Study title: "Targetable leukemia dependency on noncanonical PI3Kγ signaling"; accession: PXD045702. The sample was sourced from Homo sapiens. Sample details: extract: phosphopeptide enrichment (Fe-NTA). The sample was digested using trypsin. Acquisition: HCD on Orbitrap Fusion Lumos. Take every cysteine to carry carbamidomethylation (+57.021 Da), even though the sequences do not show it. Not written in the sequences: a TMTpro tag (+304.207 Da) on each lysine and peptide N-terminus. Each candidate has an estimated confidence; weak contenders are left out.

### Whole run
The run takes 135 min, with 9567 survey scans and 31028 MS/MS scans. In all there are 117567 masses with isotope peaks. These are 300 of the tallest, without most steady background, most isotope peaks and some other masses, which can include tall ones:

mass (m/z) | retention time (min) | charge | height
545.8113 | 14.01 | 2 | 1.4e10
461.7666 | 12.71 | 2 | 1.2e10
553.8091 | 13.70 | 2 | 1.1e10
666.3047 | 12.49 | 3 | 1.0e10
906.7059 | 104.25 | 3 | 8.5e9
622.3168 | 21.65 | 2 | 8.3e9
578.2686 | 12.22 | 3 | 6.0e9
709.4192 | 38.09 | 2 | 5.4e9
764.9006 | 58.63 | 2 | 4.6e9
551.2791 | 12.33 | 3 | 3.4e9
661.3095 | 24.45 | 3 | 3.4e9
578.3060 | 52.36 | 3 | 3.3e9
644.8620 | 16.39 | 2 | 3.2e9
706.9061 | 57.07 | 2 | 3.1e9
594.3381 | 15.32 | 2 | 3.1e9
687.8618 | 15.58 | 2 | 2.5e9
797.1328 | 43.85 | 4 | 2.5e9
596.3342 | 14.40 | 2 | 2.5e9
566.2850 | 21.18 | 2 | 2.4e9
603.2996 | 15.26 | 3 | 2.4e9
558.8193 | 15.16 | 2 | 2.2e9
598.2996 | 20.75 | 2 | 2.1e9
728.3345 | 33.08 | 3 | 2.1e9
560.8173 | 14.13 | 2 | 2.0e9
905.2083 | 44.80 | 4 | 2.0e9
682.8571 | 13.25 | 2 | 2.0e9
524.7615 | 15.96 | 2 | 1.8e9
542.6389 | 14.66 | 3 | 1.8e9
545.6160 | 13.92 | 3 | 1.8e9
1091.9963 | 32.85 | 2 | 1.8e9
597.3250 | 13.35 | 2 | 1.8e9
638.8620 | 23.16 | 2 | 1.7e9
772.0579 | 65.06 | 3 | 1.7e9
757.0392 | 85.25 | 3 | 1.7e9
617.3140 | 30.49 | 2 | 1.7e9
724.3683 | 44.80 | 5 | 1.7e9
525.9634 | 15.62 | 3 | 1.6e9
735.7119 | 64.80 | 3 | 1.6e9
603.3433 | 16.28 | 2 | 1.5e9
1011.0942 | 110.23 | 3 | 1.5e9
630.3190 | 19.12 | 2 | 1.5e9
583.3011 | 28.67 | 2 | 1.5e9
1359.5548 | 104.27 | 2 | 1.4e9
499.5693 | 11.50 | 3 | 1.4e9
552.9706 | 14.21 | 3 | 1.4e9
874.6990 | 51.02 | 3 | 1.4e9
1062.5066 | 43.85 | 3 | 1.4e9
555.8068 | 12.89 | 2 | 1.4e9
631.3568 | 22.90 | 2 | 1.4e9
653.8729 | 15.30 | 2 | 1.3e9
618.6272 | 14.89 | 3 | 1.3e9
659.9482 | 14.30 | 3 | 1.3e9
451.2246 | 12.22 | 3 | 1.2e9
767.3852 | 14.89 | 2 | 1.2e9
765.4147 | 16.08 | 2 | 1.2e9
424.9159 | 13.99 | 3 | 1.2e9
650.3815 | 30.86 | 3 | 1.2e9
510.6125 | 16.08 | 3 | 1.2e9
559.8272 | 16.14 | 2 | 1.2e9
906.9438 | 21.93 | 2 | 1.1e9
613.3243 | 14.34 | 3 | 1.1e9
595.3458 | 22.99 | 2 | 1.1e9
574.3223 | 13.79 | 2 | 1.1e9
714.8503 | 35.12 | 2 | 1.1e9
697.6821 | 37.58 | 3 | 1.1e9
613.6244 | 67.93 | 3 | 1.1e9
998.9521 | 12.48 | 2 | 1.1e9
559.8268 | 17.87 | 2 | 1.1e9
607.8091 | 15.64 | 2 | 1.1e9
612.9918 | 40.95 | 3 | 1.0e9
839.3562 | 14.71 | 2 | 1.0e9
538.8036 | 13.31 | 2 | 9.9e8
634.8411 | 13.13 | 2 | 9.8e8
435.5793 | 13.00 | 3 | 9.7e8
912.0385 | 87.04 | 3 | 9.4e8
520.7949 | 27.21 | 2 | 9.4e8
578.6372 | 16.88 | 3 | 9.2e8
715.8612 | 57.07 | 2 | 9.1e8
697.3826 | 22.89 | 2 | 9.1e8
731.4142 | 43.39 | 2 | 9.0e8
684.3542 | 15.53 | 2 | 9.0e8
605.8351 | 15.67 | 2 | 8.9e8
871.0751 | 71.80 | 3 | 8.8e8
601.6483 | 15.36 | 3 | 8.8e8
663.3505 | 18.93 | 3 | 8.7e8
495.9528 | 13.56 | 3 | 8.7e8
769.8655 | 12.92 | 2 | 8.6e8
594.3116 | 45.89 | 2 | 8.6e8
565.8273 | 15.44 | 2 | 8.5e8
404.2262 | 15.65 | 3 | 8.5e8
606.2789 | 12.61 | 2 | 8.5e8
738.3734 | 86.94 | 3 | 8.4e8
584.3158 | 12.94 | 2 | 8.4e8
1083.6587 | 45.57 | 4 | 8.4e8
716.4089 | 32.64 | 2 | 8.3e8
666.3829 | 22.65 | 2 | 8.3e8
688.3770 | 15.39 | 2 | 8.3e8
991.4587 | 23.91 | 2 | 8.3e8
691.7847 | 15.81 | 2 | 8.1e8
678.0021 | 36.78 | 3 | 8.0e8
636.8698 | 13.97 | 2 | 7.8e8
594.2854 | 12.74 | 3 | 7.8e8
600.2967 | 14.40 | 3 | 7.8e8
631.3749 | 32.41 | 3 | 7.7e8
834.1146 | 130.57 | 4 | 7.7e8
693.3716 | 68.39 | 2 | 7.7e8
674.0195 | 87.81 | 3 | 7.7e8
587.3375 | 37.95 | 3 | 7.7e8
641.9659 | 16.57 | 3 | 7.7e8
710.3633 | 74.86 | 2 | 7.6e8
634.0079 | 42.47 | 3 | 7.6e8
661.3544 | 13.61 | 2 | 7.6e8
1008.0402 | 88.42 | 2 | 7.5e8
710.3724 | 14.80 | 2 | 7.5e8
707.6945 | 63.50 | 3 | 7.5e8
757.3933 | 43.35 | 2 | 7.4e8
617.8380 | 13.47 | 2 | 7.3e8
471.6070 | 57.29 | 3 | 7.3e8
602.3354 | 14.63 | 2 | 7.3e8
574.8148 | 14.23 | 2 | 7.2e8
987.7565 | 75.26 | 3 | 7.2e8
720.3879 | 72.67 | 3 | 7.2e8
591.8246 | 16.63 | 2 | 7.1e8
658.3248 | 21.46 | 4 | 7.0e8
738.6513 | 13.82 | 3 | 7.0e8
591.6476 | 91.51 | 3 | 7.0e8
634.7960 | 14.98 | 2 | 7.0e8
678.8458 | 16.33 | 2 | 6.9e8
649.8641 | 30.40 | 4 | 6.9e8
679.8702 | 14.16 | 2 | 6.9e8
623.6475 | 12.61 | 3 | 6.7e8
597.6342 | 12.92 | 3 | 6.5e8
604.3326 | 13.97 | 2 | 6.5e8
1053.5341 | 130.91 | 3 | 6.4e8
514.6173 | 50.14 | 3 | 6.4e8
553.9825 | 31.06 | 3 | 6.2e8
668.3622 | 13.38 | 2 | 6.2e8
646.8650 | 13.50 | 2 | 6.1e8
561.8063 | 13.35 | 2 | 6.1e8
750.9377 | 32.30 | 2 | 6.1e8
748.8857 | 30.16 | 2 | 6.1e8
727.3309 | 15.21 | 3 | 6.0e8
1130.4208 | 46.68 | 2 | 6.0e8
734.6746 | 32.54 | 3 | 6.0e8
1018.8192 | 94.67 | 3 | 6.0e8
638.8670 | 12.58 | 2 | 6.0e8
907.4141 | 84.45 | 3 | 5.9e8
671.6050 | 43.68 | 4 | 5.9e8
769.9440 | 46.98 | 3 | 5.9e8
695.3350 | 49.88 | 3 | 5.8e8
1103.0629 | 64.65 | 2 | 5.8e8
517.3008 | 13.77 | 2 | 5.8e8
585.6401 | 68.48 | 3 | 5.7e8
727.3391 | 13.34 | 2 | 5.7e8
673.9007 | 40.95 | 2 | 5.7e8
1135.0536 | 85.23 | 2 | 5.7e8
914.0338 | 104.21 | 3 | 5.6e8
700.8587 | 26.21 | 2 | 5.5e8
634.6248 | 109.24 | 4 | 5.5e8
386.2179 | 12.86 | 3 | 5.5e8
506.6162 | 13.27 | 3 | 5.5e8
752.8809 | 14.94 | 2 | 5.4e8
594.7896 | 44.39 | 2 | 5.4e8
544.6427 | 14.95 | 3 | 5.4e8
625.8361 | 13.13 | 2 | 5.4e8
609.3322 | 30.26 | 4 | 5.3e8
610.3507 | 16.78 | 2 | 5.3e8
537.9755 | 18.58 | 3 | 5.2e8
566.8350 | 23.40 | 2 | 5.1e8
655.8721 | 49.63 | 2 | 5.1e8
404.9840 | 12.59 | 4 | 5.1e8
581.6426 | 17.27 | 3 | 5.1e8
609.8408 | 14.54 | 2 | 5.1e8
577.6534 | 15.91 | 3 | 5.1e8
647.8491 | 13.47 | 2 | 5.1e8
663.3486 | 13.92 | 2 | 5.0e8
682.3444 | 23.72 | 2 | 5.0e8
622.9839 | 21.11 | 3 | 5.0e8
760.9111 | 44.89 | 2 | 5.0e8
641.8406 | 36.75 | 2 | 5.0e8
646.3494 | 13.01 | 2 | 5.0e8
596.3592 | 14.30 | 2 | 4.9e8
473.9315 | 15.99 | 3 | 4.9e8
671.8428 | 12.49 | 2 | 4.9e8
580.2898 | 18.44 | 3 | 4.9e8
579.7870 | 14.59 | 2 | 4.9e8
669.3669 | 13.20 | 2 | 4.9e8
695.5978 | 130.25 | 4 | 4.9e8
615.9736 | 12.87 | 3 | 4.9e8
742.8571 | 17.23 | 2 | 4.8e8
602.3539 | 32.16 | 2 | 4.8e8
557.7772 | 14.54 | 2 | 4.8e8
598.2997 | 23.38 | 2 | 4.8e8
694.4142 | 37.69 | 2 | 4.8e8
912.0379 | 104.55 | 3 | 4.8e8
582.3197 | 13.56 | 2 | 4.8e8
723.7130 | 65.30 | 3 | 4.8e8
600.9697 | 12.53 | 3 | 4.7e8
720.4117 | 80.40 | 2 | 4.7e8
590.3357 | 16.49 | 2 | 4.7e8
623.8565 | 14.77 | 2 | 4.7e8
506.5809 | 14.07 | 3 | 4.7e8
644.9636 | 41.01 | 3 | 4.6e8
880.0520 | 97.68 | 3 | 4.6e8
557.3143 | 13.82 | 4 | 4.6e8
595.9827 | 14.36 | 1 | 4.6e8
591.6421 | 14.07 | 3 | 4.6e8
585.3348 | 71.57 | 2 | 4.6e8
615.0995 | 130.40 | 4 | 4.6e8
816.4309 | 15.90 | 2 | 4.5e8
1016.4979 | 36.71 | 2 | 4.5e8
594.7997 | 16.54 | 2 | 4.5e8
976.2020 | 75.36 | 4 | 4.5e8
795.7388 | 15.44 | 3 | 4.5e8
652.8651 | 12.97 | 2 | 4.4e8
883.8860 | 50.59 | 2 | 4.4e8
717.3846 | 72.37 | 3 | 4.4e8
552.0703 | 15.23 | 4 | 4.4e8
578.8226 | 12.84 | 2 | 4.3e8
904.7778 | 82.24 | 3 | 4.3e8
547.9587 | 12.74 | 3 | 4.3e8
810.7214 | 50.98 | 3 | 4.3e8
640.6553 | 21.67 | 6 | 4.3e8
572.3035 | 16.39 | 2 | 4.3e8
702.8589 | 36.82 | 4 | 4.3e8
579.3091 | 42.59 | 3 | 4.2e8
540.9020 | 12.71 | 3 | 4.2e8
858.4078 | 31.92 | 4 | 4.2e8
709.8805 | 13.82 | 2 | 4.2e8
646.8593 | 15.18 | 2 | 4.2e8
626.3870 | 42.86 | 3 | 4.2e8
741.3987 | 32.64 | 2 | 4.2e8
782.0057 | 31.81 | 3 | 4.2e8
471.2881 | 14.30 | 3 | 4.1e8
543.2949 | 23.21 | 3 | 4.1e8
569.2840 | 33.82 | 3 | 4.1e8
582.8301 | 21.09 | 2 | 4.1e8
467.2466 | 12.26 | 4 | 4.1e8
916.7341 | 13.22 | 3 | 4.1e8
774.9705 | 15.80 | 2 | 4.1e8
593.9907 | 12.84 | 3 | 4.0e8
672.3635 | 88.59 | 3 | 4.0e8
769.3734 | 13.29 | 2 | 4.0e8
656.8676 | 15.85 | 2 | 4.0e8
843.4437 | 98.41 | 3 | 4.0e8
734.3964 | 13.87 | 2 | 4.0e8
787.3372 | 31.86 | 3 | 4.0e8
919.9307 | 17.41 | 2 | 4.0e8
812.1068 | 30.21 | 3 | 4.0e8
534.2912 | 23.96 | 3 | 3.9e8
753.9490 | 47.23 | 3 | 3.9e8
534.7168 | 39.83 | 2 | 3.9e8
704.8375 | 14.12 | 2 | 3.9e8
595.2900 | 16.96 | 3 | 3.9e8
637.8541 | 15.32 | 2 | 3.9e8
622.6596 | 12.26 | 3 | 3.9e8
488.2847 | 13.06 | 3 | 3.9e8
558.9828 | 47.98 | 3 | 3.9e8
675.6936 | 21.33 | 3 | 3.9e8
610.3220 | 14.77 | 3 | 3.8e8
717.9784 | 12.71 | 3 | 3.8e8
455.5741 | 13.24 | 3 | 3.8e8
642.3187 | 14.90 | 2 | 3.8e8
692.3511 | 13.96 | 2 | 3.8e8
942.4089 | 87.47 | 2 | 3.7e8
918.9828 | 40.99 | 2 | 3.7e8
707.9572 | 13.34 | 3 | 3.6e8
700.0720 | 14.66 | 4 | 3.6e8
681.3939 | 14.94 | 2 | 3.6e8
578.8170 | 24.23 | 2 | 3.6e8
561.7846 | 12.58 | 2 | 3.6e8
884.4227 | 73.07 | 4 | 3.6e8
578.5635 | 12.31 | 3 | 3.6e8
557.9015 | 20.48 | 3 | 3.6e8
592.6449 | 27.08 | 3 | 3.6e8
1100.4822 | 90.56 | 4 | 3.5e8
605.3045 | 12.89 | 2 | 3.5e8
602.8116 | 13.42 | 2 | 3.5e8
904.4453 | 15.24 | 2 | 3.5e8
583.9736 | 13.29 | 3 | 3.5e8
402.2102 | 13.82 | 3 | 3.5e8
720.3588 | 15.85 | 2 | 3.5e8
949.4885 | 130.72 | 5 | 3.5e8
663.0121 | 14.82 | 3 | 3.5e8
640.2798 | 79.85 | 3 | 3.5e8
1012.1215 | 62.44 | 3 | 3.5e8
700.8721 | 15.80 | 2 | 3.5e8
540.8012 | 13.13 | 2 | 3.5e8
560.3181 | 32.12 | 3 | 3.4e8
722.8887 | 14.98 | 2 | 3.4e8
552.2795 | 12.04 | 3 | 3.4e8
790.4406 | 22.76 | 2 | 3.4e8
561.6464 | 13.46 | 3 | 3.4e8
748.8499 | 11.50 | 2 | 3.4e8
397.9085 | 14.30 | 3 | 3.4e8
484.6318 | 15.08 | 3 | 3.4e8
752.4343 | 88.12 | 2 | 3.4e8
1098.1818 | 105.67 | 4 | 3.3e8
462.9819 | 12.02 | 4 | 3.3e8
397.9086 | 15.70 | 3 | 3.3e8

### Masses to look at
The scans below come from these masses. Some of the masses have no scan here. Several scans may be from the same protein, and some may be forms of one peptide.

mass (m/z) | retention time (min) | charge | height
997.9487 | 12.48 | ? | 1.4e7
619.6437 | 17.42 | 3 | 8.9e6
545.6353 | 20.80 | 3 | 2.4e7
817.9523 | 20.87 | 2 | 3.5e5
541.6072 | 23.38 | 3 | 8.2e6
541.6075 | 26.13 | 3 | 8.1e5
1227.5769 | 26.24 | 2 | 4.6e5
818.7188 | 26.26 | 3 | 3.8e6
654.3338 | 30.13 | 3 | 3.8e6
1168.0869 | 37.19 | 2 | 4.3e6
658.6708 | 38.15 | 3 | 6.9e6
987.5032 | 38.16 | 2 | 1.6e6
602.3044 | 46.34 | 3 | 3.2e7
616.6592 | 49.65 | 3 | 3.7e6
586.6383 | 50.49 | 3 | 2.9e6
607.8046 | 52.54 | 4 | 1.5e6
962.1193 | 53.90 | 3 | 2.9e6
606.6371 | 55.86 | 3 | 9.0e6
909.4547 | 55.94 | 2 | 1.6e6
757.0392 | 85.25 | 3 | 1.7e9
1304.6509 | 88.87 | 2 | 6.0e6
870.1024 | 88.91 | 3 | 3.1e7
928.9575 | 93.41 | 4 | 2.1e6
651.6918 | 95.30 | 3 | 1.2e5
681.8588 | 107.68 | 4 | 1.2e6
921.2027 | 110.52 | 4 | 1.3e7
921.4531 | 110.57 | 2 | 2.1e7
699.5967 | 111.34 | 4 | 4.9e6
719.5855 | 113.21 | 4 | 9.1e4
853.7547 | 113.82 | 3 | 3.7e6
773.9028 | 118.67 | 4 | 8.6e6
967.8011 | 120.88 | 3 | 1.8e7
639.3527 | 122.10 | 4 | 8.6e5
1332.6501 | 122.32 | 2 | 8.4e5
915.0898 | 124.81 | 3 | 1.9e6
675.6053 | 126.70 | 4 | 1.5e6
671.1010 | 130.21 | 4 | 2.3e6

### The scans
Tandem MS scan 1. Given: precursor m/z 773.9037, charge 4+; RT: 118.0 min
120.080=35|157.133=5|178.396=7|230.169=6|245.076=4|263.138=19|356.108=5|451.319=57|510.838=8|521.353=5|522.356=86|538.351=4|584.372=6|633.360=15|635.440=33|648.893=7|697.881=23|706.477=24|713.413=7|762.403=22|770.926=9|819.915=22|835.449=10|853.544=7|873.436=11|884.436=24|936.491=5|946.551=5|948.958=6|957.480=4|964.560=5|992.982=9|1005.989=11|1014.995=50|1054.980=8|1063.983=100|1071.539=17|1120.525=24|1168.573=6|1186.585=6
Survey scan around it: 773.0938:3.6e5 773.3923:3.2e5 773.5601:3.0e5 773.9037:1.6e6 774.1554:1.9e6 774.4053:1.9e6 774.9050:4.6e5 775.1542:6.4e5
Potential peptides:
#1 KTS[Phospho]LFEEDEEDDLFAIAK [70%]
#2 KT[Phospho]SLFEEDEEDDLFAIAK [25%]
From: WASH complex subunit 2A (WASHC2A, Q641Q2)
Assignments (first sequence):
451.319  y1
522.356  y2
635.440  y3
706.477  y4
853.544  y5
633.360  b5++
697.881  b6++
762.403  b7++
819.915  b8++
884.436  b9++
948.958  b10++
1063.983  b12++
1120.525  b13++
510.838  b4-H3PO4++
584.372  b5-H3PO4++
648.893  b6-H3PO4++
713.413  b7-H3PO4++
770.926  b8-H3PO4++
835.449  b9-H3PO4++
957.480  b11-H3PO4++
1014.995  b12-H3PO4++
1054.980  b12-H2O++
1071.539  b13-H3PO4++
245.076  ED internal
120.080  imm. F

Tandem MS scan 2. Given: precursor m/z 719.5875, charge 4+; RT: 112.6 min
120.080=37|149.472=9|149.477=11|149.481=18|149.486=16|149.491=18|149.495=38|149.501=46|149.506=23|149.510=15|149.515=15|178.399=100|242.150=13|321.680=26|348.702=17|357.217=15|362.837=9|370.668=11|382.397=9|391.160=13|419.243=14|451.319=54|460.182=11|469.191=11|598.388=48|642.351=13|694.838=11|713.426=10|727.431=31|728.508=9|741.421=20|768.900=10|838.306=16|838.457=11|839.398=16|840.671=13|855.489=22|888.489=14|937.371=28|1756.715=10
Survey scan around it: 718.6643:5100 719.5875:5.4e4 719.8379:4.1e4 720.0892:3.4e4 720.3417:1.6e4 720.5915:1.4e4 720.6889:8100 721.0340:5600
Potential peptides:
#1 AT[Phospho]S[Phospho]NVFAM[Oxidation]FDQSQIQEFK [90%]
From: Myosin regulatory light chain 12A (MYL12A, P19105) (or a close relative)
Assignments:
451.319  y1
598.388  y2
727.431  y3
855.489  y4
838.306  b4
937.371  b5
838.457  y4-NH3
419.243  y4-H2O++
839.398  b5-H3PO4
391.160  FDQ internal
120.080  imm. F

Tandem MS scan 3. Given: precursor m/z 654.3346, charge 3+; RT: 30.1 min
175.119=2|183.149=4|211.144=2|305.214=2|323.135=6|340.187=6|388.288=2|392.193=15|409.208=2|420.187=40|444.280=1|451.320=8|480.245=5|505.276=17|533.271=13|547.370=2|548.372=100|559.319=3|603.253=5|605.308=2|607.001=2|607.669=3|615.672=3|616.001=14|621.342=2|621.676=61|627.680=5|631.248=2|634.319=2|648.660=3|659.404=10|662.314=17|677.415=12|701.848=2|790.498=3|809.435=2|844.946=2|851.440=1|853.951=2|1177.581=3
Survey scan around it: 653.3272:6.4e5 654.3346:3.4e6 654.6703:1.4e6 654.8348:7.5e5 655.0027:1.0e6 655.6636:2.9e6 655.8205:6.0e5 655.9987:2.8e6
Potential peptides:
#1 RS[Phospho]RPTSFADELAAR [75%]
#2 RSRPTS[Phospho]FADELAAR [10%]
From: WASH complex subunit 2A (WASHC2A, Q641Q2) (or a close relative)
Assignments (first sequence):
175.119  y1
559.319  y5
1177.581  y11
701.848  b9++
809.435  b12-H3PO4++
844.946  b13-H3PO4++
621.676  prec-H3PO4+++
648.660  prec-NH3+++
305.214  intact tag

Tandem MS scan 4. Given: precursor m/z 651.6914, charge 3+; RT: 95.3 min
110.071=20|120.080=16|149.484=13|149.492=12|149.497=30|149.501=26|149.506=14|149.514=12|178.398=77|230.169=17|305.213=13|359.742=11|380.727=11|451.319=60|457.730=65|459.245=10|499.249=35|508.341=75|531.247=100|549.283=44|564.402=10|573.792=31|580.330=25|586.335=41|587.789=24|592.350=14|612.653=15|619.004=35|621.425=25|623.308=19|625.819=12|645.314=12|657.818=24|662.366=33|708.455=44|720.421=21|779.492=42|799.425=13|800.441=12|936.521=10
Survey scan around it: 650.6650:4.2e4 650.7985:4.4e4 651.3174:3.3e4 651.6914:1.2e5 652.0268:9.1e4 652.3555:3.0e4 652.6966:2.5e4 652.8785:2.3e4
Potential peptides:
#1 EDLHDM[Oxidation]LASLGK [99%]
From: Myosin regulatory light chain 12A (MYL12A, P19105) (or a close relative)
Assignments:
451.319  y1
508.341  y2
621.425  y3
708.455  y4
779.492  y5
549.283  b2
662.366  b3
799.425  b4
457.730  b5++
531.247  b6++
587.789  b7++
623.308  b8++
657.818  b9-H2O++
110.071  imm. H
305.213  intact tag

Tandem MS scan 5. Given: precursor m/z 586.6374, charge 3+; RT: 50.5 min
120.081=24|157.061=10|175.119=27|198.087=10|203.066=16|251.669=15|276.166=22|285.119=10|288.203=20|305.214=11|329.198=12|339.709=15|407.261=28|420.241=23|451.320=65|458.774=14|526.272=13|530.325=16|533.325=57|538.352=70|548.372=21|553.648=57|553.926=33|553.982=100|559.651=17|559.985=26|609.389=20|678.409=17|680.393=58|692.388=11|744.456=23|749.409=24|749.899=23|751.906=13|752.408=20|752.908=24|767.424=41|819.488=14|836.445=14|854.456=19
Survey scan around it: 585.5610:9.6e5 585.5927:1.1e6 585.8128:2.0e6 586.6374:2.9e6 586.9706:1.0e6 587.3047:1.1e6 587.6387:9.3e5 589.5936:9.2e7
Potential peptides:
#1 DLFSSQS[Phospho]ASK [99%]
From: WASH complex subunit 2A (WASHC2A, Q641Q2)
Assignments:
451.320  y1
538.352  y2
609.389  y3
420.241  b1
533.325  b2
680.393  b3
767.424  b4
854.456  b5
678.409  y4-H3PO4
339.709  y4-H3PO4++
749.409  b4-H2O
836.445  b5-H2O
553.982  prec-H3PO4+++
120.081  imm. F
305.214  intact tag

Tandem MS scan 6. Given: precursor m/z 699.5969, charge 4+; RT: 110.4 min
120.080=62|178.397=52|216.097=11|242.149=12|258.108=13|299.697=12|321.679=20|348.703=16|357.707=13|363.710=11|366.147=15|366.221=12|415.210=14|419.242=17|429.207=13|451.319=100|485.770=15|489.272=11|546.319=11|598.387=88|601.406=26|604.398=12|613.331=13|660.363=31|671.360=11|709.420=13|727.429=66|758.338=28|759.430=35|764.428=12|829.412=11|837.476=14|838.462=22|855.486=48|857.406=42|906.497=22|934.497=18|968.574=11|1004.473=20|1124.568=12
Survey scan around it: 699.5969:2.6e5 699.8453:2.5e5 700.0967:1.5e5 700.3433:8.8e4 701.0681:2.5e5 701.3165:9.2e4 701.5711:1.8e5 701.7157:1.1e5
Relative to scan 2, this peptide measures about 79.96 Da lighter. Recurring here: that scan's y1, y2, y3 and y4. Shifted by that mass: that scan's b4 to 758.338, b5 to 857.406.
Potential peptides:
#1 ATS[Phospho]NVFAM[Oxidation]FDQSQIQEFK [60%]
#2 AT[Phospho]SNVFAM[Oxidation]FDQSQIQEFK [35%]
From: Myosin regulatory light chain 12A (MYL12A, P19105) (or a close relative)
Assignments (first sequence):
451.319  y1
598.387  y2
299.697  y2++
727.429  y3
855.486  y4
968.574  y5
758.338  b4
857.406  b5
1004.473  b6
709.420  y3-H2O
837.476  y4-H2O
838.462  y4-NH3
419.242  y4-H2O++
546.319  b3-H3PO4
660.363  b4-H3PO4
759.430  b5-H3PO4
906.497  b6-H3PO4
1124.568  b8-H3PO4
829.412  a5
216.097  QS internal
242.149  QI internal
258.108  QE internal
366.147  FAM[Oxidation] internal
120.080  imm. F

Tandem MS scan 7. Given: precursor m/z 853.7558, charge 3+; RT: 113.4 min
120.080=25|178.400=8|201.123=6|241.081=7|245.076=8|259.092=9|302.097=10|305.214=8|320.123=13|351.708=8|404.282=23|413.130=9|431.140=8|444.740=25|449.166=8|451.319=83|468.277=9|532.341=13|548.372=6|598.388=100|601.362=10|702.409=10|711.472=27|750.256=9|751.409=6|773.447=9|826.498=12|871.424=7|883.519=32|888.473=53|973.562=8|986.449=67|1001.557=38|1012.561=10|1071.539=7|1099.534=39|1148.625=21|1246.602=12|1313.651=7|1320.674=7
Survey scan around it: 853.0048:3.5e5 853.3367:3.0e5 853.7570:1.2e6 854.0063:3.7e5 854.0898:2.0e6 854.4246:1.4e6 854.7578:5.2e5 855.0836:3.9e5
Potential peptides:
#1 VQS[Phospho]TADIFGDEEGDLFK [85%]
#2 VQST[Phospho]ADIFGDEEGDLFK [10%]
From: WASH complex subunit 2A (WASHC2A, Q641Q2) (or a close relative)
Assignments (first sequence):
451.319  y1
598.388  y2
711.472  y3
826.498  y4
883.519  y5
1012.561  y6
1313.651  y9
404.282  b1
532.341  b2
871.424  b5
986.449  b6
1099.534  b7
1246.602  b8
601.362  b3-H3PO4
702.409  b4-H3PO4
773.447  b5-H3PO4
888.473  b6-H3PO4
1001.557  b7-H3PO4
1148.625  b8-H3PO4
1320.674  b10-H3PO4
1071.539  a7
241.081  EE-H2O internal
245.076  DE internal
259.092  EE internal
302.097  GDE internal
320.123  FGD internal
431.140  GDEE internal
449.166  FGDE internal
120.080  imm. F
305.214  intact tag

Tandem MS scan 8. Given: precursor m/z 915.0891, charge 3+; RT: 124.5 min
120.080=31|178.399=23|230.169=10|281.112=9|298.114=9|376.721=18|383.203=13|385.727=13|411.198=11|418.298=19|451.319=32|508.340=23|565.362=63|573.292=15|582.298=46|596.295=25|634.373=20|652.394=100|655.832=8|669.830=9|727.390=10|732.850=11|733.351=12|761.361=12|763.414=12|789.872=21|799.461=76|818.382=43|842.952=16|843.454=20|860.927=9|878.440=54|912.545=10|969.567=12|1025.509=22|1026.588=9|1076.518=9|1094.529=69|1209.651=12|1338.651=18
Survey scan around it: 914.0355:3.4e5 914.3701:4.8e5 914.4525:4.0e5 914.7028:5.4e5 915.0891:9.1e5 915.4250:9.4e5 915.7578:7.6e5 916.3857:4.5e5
Potential peptides:
#1 LTDEDFS[Phospho]PFGS[Phospho]GGGLFSGGK [99%]
From: WASH complex subunit 2A (WASHC2A, Q641Q2) (or a close relative)
Assignments:
451.319  y1
508.340  y2
565.362  y3
652.394  y4
799.461  y5
912.545  y6
969.567  y7
1026.588  y8
418.298  b1
634.373  b3
763.414  b4
878.440  b5
1025.509  b6
1209.651  y11-H3PO4
727.390  y13-H3PO4++
1094.529  b7-H3PO4
1338.651  b9-H3PO4
120.080  imm. F

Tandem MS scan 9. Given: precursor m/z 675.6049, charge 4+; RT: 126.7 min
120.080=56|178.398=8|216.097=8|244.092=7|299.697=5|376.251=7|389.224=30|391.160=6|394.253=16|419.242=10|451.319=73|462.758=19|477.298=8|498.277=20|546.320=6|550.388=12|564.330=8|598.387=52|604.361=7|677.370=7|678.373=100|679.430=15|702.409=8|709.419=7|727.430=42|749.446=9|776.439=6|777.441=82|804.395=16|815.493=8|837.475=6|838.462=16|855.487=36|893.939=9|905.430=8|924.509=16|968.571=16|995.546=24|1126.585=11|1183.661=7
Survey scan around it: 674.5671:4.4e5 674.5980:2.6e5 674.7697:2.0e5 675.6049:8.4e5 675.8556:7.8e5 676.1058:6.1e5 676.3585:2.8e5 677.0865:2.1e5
Against scan 2, this peptide measures about 175.93 Da lighter. Shared peaks include that scan's y1, y2, y3 and y4.
Potential peptides:
#1 ATSNVFAMFDQSQIQEFK [99%]
From: Myosin regulatory light chain 12A (MYL12A, P19105) (or a close relative)
Assignments:
451.319  y1
598.387  y2
299.697  y2++
727.430  y3
855.487  y4
968.571  y5
1183.661  y7
376.251  b1
477.298  b2
564.330  b3
678.373  b4
777.441  b5
924.509  b6
995.546  b7
1126.585  b8
709.419  y3-H2O
837.475  y4-H2O
838.462  y4-NH3
419.242  y4-H2O++
546.320  b3-H2O
749.446  a5
216.097  QS internal
244.092  DQ internal
391.160  FDQ internal
120.080  imm. F

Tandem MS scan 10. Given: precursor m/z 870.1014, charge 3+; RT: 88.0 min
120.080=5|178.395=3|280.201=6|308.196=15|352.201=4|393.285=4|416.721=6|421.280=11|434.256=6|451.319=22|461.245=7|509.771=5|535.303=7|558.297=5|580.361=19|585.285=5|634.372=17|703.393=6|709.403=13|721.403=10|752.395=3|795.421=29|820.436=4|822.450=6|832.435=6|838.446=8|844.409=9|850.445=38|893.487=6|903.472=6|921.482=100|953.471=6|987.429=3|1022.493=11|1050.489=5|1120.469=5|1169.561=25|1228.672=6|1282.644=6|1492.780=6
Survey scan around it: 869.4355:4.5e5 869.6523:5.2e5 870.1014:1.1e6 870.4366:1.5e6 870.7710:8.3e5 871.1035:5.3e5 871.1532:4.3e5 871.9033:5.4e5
Potential peptides:
#1 ETVSEAPPLLFS[Phospho]DEEEK [99%]
From: WASH complex subunit 2A (WASHC2A, Q641Q2) (or a close relative)
Assignments:
451.319  y1
580.361  y2
709.403  y3
838.446  y4
953.471  y5
1120.469  y6
844.409  y11++
434.256  b1
535.303  b2
634.372  b3
721.403  b4
850.445  b5
921.482  b6
1228.672  b9
820.436  y4-H2O
1022.493  y6-H3PO4
1169.561  y7-H3PO4
585.285  y7-H3PO4++
1282.644  y8-H3PO4
1492.780  y10-H3PO4
795.421  y11-H3PO4++
703.393  b4-H2O
832.435  b5-H2O
903.472  b6-H2O
822.450  a5
893.487  a6
308.196  PPL internal
421.280  PPLL internal
120.080  imm. F

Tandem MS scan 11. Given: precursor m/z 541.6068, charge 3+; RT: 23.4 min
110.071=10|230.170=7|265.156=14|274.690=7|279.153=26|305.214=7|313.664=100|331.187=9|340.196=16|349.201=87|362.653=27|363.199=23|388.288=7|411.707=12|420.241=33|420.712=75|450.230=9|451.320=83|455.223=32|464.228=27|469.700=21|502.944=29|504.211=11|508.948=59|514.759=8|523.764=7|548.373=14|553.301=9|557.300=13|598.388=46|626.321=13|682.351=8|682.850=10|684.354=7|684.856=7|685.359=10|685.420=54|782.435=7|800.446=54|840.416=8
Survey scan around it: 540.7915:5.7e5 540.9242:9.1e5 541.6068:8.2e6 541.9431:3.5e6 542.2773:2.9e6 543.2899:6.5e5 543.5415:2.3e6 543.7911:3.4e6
Potential peptides:
#1 DHS[Phospho]VDSFK [99%]
From: WASH complex subunit 2A (WASHC2A, Q641Q2)
Assignments:
451.320  y1
598.388  y2
685.420  y3
800.446  y4
420.241  b1
557.300  b2
279.153  b2++
362.653  b3++
469.700  b5++
782.435  y4-H2O
553.301  y7-H3PO4++
626.321  b3-H3PO4
313.664  b3-H3PO4++
363.199  b4-H3PO4++
840.416  b5-H3PO4
420.712  b5-H3PO4++
464.228  b6-H3PO4++
504.211  b6-H2O++
508.948  prec-H3PO4+++
110.071  imm. H
305.214  intact tag

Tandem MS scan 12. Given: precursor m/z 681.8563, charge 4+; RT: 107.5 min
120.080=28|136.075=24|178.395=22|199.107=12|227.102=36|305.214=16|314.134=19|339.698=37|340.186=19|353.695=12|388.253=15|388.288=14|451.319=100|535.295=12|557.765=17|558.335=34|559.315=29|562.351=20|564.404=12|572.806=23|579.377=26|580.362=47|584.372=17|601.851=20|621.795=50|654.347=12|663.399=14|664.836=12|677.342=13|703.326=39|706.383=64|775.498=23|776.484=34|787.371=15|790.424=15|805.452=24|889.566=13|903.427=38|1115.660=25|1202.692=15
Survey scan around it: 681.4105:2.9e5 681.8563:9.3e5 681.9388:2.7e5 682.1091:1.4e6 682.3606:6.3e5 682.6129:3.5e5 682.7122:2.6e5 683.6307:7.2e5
Potential peptides:
#1 NEELLS[Phospho]PGYSQFSLPVQK [85%]
From: Fanconi anemia group M protein (FANCM, Q8IYD8)
Assignments:
451.319  y1
579.377  y2
775.498  y4
388.253  y4++
677.342  b3
790.424  b4
562.351  y2-NH3
120.080  imm. F
136.075  imm. Y
305.214  intact tag

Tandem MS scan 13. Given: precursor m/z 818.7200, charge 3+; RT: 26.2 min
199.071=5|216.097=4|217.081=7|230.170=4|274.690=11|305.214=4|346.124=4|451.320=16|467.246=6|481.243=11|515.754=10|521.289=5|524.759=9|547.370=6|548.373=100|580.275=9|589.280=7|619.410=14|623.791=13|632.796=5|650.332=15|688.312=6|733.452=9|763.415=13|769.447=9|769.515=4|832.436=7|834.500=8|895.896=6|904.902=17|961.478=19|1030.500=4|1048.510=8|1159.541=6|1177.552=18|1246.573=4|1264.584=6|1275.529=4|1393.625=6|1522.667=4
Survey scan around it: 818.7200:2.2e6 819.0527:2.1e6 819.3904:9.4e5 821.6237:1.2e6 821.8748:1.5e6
Potential peptides:
#1 SEEIS[Phospho]ESESEETNAPK [95%]
From: Atrophin-1 (ATN1, P54259)
Assignments:
451.320  y1
548.373  y2
274.690  y2++
619.410  y3
733.452  y4
834.500  y5
521.289  b2
650.332  b3
763.415  b4
1275.529  b8
832.436  b5-H3PO4
961.478  b6-H3PO4
1048.510  b7-H3PO4
1177.552  b8-H3PO4
1264.584  b9-H3PO4
1393.625  b10-H3PO4
1522.667  b11-H3PO4
199.071  ES-H2O internal
216.097  TN internal
217.081  ES internal
346.124  ESE internal
305.214  intact tag

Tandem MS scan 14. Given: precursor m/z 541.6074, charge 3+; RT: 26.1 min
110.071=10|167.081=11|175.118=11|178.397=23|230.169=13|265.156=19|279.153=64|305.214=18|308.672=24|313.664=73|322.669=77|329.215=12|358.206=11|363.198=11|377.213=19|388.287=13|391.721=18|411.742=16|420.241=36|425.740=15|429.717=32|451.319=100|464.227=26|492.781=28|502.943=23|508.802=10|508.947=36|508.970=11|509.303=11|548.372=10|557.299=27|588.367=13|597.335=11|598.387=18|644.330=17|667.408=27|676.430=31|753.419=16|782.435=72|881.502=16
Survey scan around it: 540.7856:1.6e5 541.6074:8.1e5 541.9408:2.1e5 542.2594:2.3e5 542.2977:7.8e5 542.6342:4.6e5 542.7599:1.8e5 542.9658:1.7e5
The same precursor as scan 11, but 3 min later. A modification may sit on another residue here, which would move the fragments between the two sites. Recurring here: that scan's b1, b2, b2++, y1 and y2.
Potential peptides:
#1 DHSVDS[Phospho]FK [99%]
From: WASH complex subunit 2A (WASHC2A, Q641Q2)
Assignments:
451.319  y1
598.387  y2
420.241  b1
557.299  b2
279.153  b2++
644.330  b3
322.669  b3++
429.717  b5++
667.408  y3-H3PO4
782.435  y4-H3PO4
391.721  y4-H3PO4++
881.502  y5-H3PO4
313.664  b3-H2O++
363.198  b4-H2O++
464.227  b6-H3PO4++
508.947  prec-H3PO4+++
110.071  imm. H
305.214  intact tag

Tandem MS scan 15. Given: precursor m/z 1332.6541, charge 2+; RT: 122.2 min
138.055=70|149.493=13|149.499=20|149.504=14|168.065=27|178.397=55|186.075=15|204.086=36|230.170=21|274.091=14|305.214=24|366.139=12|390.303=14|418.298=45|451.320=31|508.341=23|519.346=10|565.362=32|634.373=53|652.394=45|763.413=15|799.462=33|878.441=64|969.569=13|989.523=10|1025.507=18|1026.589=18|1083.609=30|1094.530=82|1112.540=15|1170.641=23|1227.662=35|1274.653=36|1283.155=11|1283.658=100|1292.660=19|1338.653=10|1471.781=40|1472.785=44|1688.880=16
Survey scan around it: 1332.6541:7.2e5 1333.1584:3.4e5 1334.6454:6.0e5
Potential peptides:
#1 LTDEDFS[Phospho]PFGSGGGLFSGGK isolated at M+1 [99%]
From: WASH complex subunit 2A (WASHC2A, Q641Q2) (or a close relative)
Assignments:
451.320  y1
508.341  y2
565.362  y3
652.394  y4
799.462  y5
969.569  y7
1026.589  y8
1083.609  y9
1170.641  y10
1227.662  y11
1471.781  y13
418.298  b1
519.346  b2
634.373  b3
763.413  b4
878.441  b5
1025.507  b6
1094.530  b7-H3PO4
1338.653  b9-H3PO4
390.303  a1
1283.155  prec-H3PO4++
305.214  intact tag
1283.658  prec-H3PO4++ 13C
1472.785  y13 13C

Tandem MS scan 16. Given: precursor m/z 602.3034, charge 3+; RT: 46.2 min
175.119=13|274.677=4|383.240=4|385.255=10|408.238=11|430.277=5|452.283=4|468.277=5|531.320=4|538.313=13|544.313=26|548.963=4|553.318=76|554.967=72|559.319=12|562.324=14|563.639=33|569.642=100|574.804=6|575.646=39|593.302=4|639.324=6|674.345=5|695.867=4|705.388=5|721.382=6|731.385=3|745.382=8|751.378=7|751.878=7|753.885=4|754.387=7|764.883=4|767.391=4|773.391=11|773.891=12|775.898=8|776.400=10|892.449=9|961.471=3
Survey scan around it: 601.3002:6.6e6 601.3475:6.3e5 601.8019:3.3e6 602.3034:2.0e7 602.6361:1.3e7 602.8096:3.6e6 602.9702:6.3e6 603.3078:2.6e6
Potential peptides:
#1 SRPTS[Phospho]FADELAAR [85%]
#2 SRPT[Phospho]SFADELAAR [10%]
From: WASH complex subunit 2A (WASHC2A, Q641Q2) (or a close relative)
Assignments (first sequence):
175.119  y1
430.277  y4
559.319  y5
674.345  y6
745.382  y7
892.449  y8
274.677  b2++
961.471  y9-H3PO4
531.320  b2-NH3
408.238  b5-H3PO4++
574.804  b8-H3PO4++
639.324  b9-H3PO4++
695.867  b10-H3PO4++
731.385  b11-H3PO4++
569.642  prec-H3PO4+++

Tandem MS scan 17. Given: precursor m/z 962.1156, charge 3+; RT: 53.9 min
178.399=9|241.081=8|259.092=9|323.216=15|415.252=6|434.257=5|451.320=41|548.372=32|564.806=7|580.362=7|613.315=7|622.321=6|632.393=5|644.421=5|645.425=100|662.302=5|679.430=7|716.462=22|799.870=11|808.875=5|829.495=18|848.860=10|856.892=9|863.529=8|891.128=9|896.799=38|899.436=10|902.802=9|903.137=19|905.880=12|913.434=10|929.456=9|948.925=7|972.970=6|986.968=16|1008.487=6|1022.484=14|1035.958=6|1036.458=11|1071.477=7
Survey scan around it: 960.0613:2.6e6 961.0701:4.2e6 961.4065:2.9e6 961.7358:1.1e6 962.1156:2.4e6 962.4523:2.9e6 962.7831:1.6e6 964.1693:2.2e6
Potential peptides:
#1 ERRT[Phospho]PS[Phospho]DDEEDNLFAPPK [99%]
From: WASH complex subunit 2A (WASHC2A, Q641Q2) (or a close relative)
Assignments:
451.320  y1
548.372  y2
645.425  y3
323.216  y3++
716.462  y4
863.529  y5
434.257  b1
829.495  b4-H3PO4
415.252  b4-H3PO4++
662.302  b8-H3PO4++
848.860  b11-H3PO4++
905.880  b12-H3PO4++
1035.958  b14-H3PO4++
1071.477  b15-H3PO4++
929.456  prec-H3PO4+++
241.081  EE-H2O internal
259.092  EE internal
1036.458  b14-H3PO4++ 13C

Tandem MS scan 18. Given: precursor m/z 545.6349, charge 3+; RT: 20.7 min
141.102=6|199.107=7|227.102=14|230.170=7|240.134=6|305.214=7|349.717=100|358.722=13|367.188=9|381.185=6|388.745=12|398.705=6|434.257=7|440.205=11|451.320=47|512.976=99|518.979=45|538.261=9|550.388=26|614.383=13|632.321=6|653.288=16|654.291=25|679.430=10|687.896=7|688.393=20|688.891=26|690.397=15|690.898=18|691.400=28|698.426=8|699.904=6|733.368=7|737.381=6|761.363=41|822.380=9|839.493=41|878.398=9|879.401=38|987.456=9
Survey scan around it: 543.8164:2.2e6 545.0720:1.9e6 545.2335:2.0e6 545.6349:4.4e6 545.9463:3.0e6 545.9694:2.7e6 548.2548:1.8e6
Potential peptides:
#1 RAPS[Phospho]PGAYK [90%]
From: Atrophin-1 (ATN1, P54259)
Assignments:
451.320  y1
614.383  y2
839.493  y5
398.705  b4++
698.426  b4-H3PO4
349.717  b4-H3PO4++
512.976  prec-H3PO4+++
305.214  intact tag

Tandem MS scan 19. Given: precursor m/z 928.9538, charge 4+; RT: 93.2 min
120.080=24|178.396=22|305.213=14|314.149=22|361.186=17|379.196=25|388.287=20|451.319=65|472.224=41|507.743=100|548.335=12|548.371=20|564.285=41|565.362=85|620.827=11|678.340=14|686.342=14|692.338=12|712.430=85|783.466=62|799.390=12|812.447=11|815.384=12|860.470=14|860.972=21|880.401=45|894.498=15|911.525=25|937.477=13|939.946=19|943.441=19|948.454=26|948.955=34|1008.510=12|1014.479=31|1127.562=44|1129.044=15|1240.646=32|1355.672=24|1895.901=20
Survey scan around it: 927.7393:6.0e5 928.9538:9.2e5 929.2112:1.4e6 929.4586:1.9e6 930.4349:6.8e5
Potential peptides:
#1 HEDEQALLDQNSQT[Phospho]PPPSPFSVQAFNK [45%]
#2 HEDEQALLDQNS[Phospho]QTPPPSPFSVQAFNK [40%]
From: E3 ubiquitin-protein ligase MYCBP2 (MYCBP2, O75592)
Assignments (first sequence):
451.319  y1
565.362  y2
712.430  y3
783.466  y4
911.525  y5
860.470  y13++
686.342  b3
815.384  b4
943.441  b5
472.224  b5++
1014.479  b6
507.743  b6++
1127.562  b7
564.285  b7++
1240.646  b8
620.827  b8++
1355.672  b9
678.340  b9++
799.390  b11++
548.335  y2-NH3
894.498  y5-NH3
1895.901  b14-H3PO4
948.454  b14-H3PO4++
379.196  PPPS internal
120.080  imm. F
305.213  intact tag
860.972  y13++ 13C
948.955  b14-H3PO4++ 13C

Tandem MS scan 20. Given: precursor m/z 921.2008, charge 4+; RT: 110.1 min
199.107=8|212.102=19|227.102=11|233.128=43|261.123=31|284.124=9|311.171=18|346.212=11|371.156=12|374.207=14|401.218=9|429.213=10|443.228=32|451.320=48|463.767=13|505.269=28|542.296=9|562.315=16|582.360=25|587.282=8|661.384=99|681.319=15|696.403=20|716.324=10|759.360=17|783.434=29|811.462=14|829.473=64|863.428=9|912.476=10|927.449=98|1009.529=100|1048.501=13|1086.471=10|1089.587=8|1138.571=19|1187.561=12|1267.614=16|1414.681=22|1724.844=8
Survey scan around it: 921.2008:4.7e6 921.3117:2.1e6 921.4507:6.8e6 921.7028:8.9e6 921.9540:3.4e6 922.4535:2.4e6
Potential peptides:
#1 STS[Phospho]VPAPYISVTPDASPNVFEEPESNMK [50%]
#2 S[Phospho]TSVPAPYISVTPDASPNVFEEPESNMK [25%]
#3 ST[Phospho]SVPAPYISVTPDASPNVFEEPESNMK [25%]
From: E3 ubiquitin-protein ligase MYCBP2 (MYCBP2, O75592)
Assignments (first sequence):
451.320  y1
582.360  y2
696.403  y3
783.434  y4
912.476  y5
1009.529  y6
505.269  y6++
1138.571  y7
1267.614  y8
1414.681  y9
1724.844  y12
759.360  b4
927.449  b6
1187.561  b8
562.315  b3-H3PO4
661.384  b4-H3PO4
829.473  b6-H3PO4
1089.587  b8-H3PO4
199.107  TP internal
212.102  PN internal
227.102  EP internal
233.128  PY-CO internal
261.123  PY internal
284.124  PDA internal
311.171  PNV internal
371.156  PDAS internal
374.207  PYI internal
429.213  PAPY internal
542.296  PAPYI internal
587.282  PNVFE internal
716.324  PNVFEE internal

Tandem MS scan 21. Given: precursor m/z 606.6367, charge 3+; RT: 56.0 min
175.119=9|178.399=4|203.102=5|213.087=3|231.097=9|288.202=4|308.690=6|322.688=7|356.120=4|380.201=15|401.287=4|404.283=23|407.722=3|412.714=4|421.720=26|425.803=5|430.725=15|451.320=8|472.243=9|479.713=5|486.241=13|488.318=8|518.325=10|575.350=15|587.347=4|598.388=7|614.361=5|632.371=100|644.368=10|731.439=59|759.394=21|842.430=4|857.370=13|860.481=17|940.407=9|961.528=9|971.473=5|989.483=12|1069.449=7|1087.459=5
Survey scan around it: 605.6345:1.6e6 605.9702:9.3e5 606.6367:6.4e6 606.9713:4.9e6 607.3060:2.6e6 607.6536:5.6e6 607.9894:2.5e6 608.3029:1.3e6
Potential peptides:
#1 VNS[Phospho]GDTEVGSSLLR [99%]
From: E3 ubiquitin-protein ligase MYCBP2 (MYCBP2, O75592)
Assignments:
175.119  y1
288.202  y2
401.287  y3
488.318  y4
575.350  y5
632.371  y6
731.439  y7
860.481  y8
961.528  y9
404.283  b1
518.325  b2
857.370  b5
1087.459  b7
614.361  y6-H2O
587.347  b3-H3PO4
644.368  b4-H3PO4
759.394  b5-H3PO4
940.407  b6-H2O
989.483  b7-H3PO4
1069.449  b7-H2O
203.102  TE-CO internal
213.087  TE-H2O internal
231.097  TE internal

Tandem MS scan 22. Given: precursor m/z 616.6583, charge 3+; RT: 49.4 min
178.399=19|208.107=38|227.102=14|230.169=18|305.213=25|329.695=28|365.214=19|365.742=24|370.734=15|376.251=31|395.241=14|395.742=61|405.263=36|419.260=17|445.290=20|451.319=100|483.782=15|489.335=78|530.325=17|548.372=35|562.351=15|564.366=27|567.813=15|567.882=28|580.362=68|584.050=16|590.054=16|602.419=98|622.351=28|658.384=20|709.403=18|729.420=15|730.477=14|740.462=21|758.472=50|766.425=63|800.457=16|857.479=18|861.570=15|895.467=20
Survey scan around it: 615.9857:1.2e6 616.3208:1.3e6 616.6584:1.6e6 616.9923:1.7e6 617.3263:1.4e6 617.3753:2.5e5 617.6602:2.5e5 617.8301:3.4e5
Potential peptides:
#1 ALLSS[Phospho]PEGEEK [75%]
#2 ALLS[Phospho]SPEGEEK [25%]
From: E3 ubiquitin-protein ligase MYCBP2 (MYCBP2, O75592)
Assignments (first sequence):
451.319  y1
580.362  y2
709.403  y3
766.425  y4
895.467  y5
376.251  b1
489.335  b2
602.419  b3
562.351  y2-H2O
758.472  b5-H3PO4
227.102  PE internal
305.213  intact tag

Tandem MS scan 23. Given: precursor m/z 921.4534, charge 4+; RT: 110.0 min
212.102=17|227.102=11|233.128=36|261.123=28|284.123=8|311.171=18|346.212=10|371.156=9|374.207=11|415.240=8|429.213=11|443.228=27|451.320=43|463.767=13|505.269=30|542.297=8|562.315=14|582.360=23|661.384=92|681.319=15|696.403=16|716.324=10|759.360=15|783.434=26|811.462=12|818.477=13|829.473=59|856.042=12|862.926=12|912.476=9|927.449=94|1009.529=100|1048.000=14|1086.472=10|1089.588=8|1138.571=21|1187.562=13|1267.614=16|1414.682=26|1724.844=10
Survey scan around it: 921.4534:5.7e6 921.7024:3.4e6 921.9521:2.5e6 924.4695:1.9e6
Potential peptides:
#1 STS[Phospho]VPAPYISVTPDASPNVFEEPESNMK isolated at M+1 [50%]
#2 S[Phospho]TSVPAPYISVTPDASPNVFEEPESNMK isolated at M+1 [30%]
#3 ST[Phospho]SVPAPYISVTPDASPNVFEEPESNMK isolated at M+1 [20%]
From: E3 ubiquitin-protein ligase MYCBP2 (MYCBP2, O75592)
Assignments (first sequence):
451.320  y1
582.360  y2
696.403  y3
783.434  y4
912.476  y5
1009.529  y6
505.269  y6++
1138.571  y7
1267.614  y8
1414.682  y9
1724.844  y12
862.926  y12++
1048.000  y16++
759.360  b4
927.449  b6
1187.562  b8
562.315  b3-H3PO4
661.384  b4-H3PO4
829.473  b6-H3PO4
1089.588  b8-H3PO4
212.102  PN internal
227.102  EP internal
233.128  PY-CO internal
261.123  PY internal
284.123  PDA internal
311.171  PNV internal
371.156  PDAS internal
374.207  PYI internal
429.213  PAPY internal
542.297  PAPYI internal
716.324  PNVFEE internal

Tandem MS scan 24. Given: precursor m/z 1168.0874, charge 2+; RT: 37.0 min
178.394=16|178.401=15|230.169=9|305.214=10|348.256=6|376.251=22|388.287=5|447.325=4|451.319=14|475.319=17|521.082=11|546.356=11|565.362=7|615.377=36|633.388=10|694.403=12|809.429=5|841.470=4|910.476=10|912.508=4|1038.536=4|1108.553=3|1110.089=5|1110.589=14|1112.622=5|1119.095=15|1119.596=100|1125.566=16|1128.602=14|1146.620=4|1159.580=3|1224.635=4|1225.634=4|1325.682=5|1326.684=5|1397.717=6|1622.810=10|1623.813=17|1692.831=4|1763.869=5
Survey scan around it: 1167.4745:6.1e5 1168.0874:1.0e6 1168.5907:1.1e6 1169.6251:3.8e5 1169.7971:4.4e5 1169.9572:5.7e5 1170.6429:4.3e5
Potential peptides:
#1 AVAS[Phospho]PEATVSQTDENK [99%]
From: WASH complex subunit 2A (WASHC2A, Q641Q2) (or a close relative)
Assignments:
451.319  y1
565.362  y2
694.403  y3
809.429  y4
910.476  y5
1038.536  y6
1125.566  y7
1224.635  y8
1325.682  y9
1622.810  y12
376.251  b1
475.319  b2
546.356  b3
615.377  b4-H3PO4
841.470  b6-H3PO4
912.508  b7-H3PO4
1112.622  b9-H3PO4
348.256  a1
447.325  a2
1119.095  prec-H3PO4++
1159.580  prec-NH3++
305.214  intact tag
1225.634  y8 13C
1326.684  y9 13C
1623.813  y12 13C

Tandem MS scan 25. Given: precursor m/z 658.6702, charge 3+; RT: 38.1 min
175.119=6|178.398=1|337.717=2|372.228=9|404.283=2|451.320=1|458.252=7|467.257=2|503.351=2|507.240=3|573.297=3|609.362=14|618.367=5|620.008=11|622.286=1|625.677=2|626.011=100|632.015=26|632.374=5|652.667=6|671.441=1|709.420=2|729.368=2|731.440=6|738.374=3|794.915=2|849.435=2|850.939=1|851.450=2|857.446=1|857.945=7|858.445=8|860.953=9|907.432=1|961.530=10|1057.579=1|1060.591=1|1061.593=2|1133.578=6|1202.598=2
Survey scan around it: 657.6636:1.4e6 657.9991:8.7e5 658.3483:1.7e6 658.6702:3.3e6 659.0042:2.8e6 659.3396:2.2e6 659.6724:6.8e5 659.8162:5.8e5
Against scan 21, this peptide measures about 156.10 Da heavier. The peaks in common include that scan's y1, y6, y7 and y9.
Potential peptides:
#1 RVNS[Phospho]GDTEVGSSLLR [99%]
From: E3 ubiquitin-protein ligase MYCBP2 (MYCBP2, O75592)
Assignments:
175.119  y1
632.374  y6
731.440  y7
961.530  y9
1133.578  y11
337.717  b3++
507.240  b6++
622.286  b8++
1202.598  y12-H3PO4
372.228  b4-H3PO4++
458.252  b6-H3PO4++
573.297  b8-H3PO4++
738.374  b12-H3PO4++
794.915  b13-H3PO4++
851.450  b14-H3PO4++
626.011  prec-H3PO4+++
652.667  prec-H2O+++

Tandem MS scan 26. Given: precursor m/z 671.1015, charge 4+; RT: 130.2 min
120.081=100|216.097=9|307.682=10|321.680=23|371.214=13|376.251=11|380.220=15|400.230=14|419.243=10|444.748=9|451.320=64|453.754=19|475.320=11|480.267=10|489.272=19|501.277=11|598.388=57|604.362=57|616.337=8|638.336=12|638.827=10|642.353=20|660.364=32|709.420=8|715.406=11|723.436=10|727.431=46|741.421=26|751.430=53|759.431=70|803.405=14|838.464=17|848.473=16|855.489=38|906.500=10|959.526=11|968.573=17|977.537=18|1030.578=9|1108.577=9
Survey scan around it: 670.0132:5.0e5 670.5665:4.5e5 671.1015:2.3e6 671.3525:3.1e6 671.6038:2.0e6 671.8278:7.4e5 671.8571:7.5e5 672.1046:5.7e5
Compared with scan 9, the neutral mass is about 18.01 Da lighter. Recurring here: scan 9's b1, y1, y2, y3, y4 and y5. Moved by the same mass: scan 9's b4 to 660.364, b5 to 759.431, b6 to 906.500, b7 to 977.537, b8 to 1108.577.
Potential peptides:
#1 ATS[Dehydrated]NVFAMFDQSQIQEFK [65%]
#2 AT[Dehydrated]SNVFAMFDQSQIQEFK [25%]
From: Myosin regulatory light chain 12A (MYL12A, P19105) (or a close relative)
Assignments (first sequence):
451.320  y1
598.388  y2
727.431  y3
855.489  y4
968.573  y5
376.251  b1
660.364  b4
759.431  b5
906.500  b6
977.537  b7
1108.577  b8
709.420  y3-H2O
838.464  y4-NH3
419.243  y4-H2O++
642.353  b4-H2O
741.421  b5-H2O
959.526  b7-H2O
216.097  QS internal
120.081  imm. F

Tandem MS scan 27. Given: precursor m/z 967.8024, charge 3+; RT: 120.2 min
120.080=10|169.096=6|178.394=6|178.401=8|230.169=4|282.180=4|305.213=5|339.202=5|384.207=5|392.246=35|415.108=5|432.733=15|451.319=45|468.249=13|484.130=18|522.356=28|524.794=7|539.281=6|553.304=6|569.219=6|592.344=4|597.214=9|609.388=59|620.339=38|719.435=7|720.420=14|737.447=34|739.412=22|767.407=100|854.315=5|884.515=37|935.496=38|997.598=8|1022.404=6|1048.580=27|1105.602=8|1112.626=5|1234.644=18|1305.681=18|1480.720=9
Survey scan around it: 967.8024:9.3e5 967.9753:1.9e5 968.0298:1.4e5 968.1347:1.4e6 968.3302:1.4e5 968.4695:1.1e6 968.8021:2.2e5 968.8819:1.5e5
Potential peptides:
#1 SPMFPALGEASS[Phospho]DDDLFQSAK [65%]
#2 SPMFPALGEAS[Phospho]SDDDLFQSAK [35%]
From: WASH complex subunit 2A (WASHC2A, Q641Q2) (or a close relative)
Assignments (first sequence):
451.319  y1
522.356  y2
609.388  y3
737.447  y4
884.515  y5
997.598  y6
1112.626  y7
392.246  b1
620.339  b3
767.407  b4
935.496  b6
1048.580  b7
1105.602  b8
1234.644  b9
1305.681  b10
719.435  y4-H2O
720.420  y4-NH3
592.344  a3
739.412  a4
169.096  PA internal
282.180  PAL internal
339.202  PALG internal
539.281  PALGEA internal
120.080  imm. F
305.213  intact tag

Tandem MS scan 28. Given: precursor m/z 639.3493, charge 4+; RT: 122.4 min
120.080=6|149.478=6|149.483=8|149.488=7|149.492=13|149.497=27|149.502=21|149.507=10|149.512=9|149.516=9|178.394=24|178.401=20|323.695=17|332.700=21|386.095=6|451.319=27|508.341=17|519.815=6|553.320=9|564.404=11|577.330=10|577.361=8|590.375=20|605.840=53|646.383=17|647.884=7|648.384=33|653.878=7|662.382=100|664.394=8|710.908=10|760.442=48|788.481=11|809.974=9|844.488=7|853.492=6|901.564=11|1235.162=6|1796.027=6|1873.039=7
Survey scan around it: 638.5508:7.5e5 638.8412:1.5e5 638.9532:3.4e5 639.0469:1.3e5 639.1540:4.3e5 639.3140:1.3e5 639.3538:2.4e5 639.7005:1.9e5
Potential peptides:
#1 DLAALLHDGIPVVSSSS[Phospho]GK [90%]
#2 DLAALLHDGIPVVSSS[Phospho]SGK [5%]
From: Apoptotic protease-activating factor 1 (APAF1, O14727)
Assignments (first sequence):
451.319  y1
508.341  y2
788.481  b5
901.564  b6
519.815  b7++
577.330  b8++
605.840  b9++
662.382  b10++
710.908  b11++
760.442  b12++
809.974  b13++
853.492  b14++
577.361  y3-H3PO4
664.394  y4-H3PO4
332.700  y4-H3PO4++
844.488  b14-H2O++

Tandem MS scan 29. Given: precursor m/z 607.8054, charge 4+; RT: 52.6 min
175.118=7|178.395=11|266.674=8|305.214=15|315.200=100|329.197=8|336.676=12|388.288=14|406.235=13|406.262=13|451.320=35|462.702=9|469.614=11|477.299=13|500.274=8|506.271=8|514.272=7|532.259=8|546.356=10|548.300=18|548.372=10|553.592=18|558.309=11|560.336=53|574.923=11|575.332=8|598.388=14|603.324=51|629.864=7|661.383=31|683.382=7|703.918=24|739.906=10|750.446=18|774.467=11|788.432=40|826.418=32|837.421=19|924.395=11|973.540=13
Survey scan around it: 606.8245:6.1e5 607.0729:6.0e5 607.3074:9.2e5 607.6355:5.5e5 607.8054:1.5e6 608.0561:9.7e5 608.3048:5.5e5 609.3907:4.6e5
Potential peptides:
#1 TAT[Phospho]PPGYKPGS[Phospho]PPSFR [99%]
From: Atrophin-1 (ATN1, P54259)
Assignments:
175.118  y1
506.271  y4
603.324  y5
924.395  y8
462.702  y8++
837.421  y12++
406.262  b1
477.299  b2
336.676  y6-H3PO4++
826.418  y8-H3PO4
629.864  y9-H3PO4++
739.906  y11-H3PO4++
788.432  y12-H3PO4++
560.336  b3-H3PO4
703.918  b8-H3PO4++
750.446  PGYK internal
305.214  intact tag

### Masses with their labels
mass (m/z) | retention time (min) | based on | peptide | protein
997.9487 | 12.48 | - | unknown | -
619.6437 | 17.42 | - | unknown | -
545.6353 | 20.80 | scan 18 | RAPS[Phospho]PGAYK | ATN1
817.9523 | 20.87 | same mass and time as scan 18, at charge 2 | RAPS[Phospho]PGAYK | ATN1
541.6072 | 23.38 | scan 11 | DHS[Phospho]VDSFK | WASHC2A
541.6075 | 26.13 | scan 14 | DHSVDS[Phospho]FK | WASHC2A
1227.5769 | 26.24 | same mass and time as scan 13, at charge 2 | SEEIS[Phospho]ESESEETNAPK | ATN1
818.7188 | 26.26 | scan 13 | SEEIS[Phospho]ESESEETNAPK | ATN1
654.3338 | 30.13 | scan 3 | RS[Phospho]RPTSFADELAAR (site uncertain) | WASHC2A (or a close relative)
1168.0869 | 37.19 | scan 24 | AVAS[Phospho]PEATVSQTDENK | WASHC2A (or a close relative)
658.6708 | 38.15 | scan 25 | RVNS[Phospho]GDTEVGSSLLR | MYCBP2
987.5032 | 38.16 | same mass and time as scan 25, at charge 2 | RVNS[Phospho]GDTEVGSSLLR | MYCBP2
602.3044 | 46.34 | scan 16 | SRPTS[Phospho]FADELAAR (site uncertain) | WASHC2A (or a close relative)
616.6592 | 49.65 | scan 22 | ALLSS[Phospho]PEGEEK (site uncertain) | MYCBP2
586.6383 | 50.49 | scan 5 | DLFSSQS[Phospho]ASK | WASHC2A
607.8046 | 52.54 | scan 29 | TAT[Phospho]PPGYKPGS[Phospho]PPSFR | ATN1
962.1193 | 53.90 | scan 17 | ERRT[Phospho]PS[Phospho]DDEEDNLFAPPK | WASHC2A (or a close relative)
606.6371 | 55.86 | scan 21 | VNS[Phospho]GDTEVGSSLLR | MYCBP2
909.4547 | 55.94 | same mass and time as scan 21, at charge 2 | VNS[Phospho]GDTEVGSSLLR | MYCBP2
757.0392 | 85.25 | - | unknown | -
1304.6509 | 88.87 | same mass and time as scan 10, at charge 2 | ETVSEAPPLLFS[Phospho]DEEEK | WASHC2A (or a close relative)
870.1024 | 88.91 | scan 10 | ETVSEAPPLLFS[Phospho]DEEEK | WASHC2A (or a close relative)
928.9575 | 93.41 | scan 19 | HEDEQALLDQNSQT[Phospho]PPPSPFSVQAFNK (site uncertain) | MYCBP2
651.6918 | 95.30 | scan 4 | EDLHDM[Oxidation]LASLGK | MYL12A (or a close relative)
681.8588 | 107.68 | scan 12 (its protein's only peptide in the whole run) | NEELLS[Phospho]PGYSQFSLPVQK | FANCM (rests on one peptide)
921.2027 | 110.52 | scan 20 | STS[Phospho]VPAPYISVTPDASPNVFEEPESNMK (site uncertain) | MYCBP2
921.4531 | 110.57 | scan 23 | STS[Phospho]VPAPYISVTPDASPNVFEEPESNMK isolated at M+1 (site uncertain) | MYCBP2
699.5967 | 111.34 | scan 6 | ATS[Phospho]NVFAM[Oxidation]FDQSQIQEFK (site uncertain) | MYL12A (or a close relative)
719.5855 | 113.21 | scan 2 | AT[Phospho]S[Phospho]NVFAM[Oxidation]FDQSQIQEFK | MYL12A (or a close relative)
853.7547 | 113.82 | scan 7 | VQS[Phospho]TADIFGDEEGDLFK (site uncertain) | WASHC2A (or a close relative)
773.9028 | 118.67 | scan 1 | KTS[Phospho]LFEEDEEDDLFAIAK (site uncertain) | WASHC2A
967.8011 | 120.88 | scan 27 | SPMFPALGEASS[Phospho]DDDLFQSAK (site uncertain) | WASHC2A (or a close relative)
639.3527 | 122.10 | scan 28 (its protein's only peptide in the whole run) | DLAALLHDGIPVVSSSS[Phospho]GK (site uncertain) | APAF1 (rests on one peptide)
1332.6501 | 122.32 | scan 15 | LTDEDFS[Phospho]PFGSGGGLFSGGK isolated at M+1 | WASHC2A (or a close relative)
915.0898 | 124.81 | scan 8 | LTDEDFS[Phospho]PFGS[Phospho]GGGLFSGGK | WASHC2A (or a close relative)
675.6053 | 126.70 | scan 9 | ATSNVFAMFDQSQIQEFK | MYL12A (or a close relative)
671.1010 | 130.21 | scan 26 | ATS[Dehydrated]NVFAMFDQSQIQEFK (site uncertain) | MYL12A (or a close relative)

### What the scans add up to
- Scans 1, 3, 5, 7, 8, 10, 11, 14, 15, 16, 17, 24 and 27: 11 peptides of WASH complex subunit 2A (WASHC2A, Q641Q2). These scans cover residues 283-296, 328-365, 476-492, 495-510, 546-555, 661-678, 717-733, 907-914 and 1169-1189 of its 1341 residues. 8 of the peptides could also come from a close relative.
- Scans 2, 4, 6, 9 and 26: 2 peptides of Myosin regulatory light chain 12A (MYL12A, P19105). These scans cover residues 17-34 and 51-62 of its 171 residues. Each could also come from a close relative.
- Scans 13, 18 and 29: 3 peptides of Atrophin-1 (ATN1, P54259). These scans cover residues 73-88 and 642-666 of its 1190 residues.
- Scans 19, 20, 21, 22, 23 and 25: 5 peptides of E3 ubiquitin-protein ligase MYCBP2 (MYCBP2, O75592). These scans cover residues 2670-2696, 3424-3451, 3502-3516 and 3928-3938 of its 4678 residues.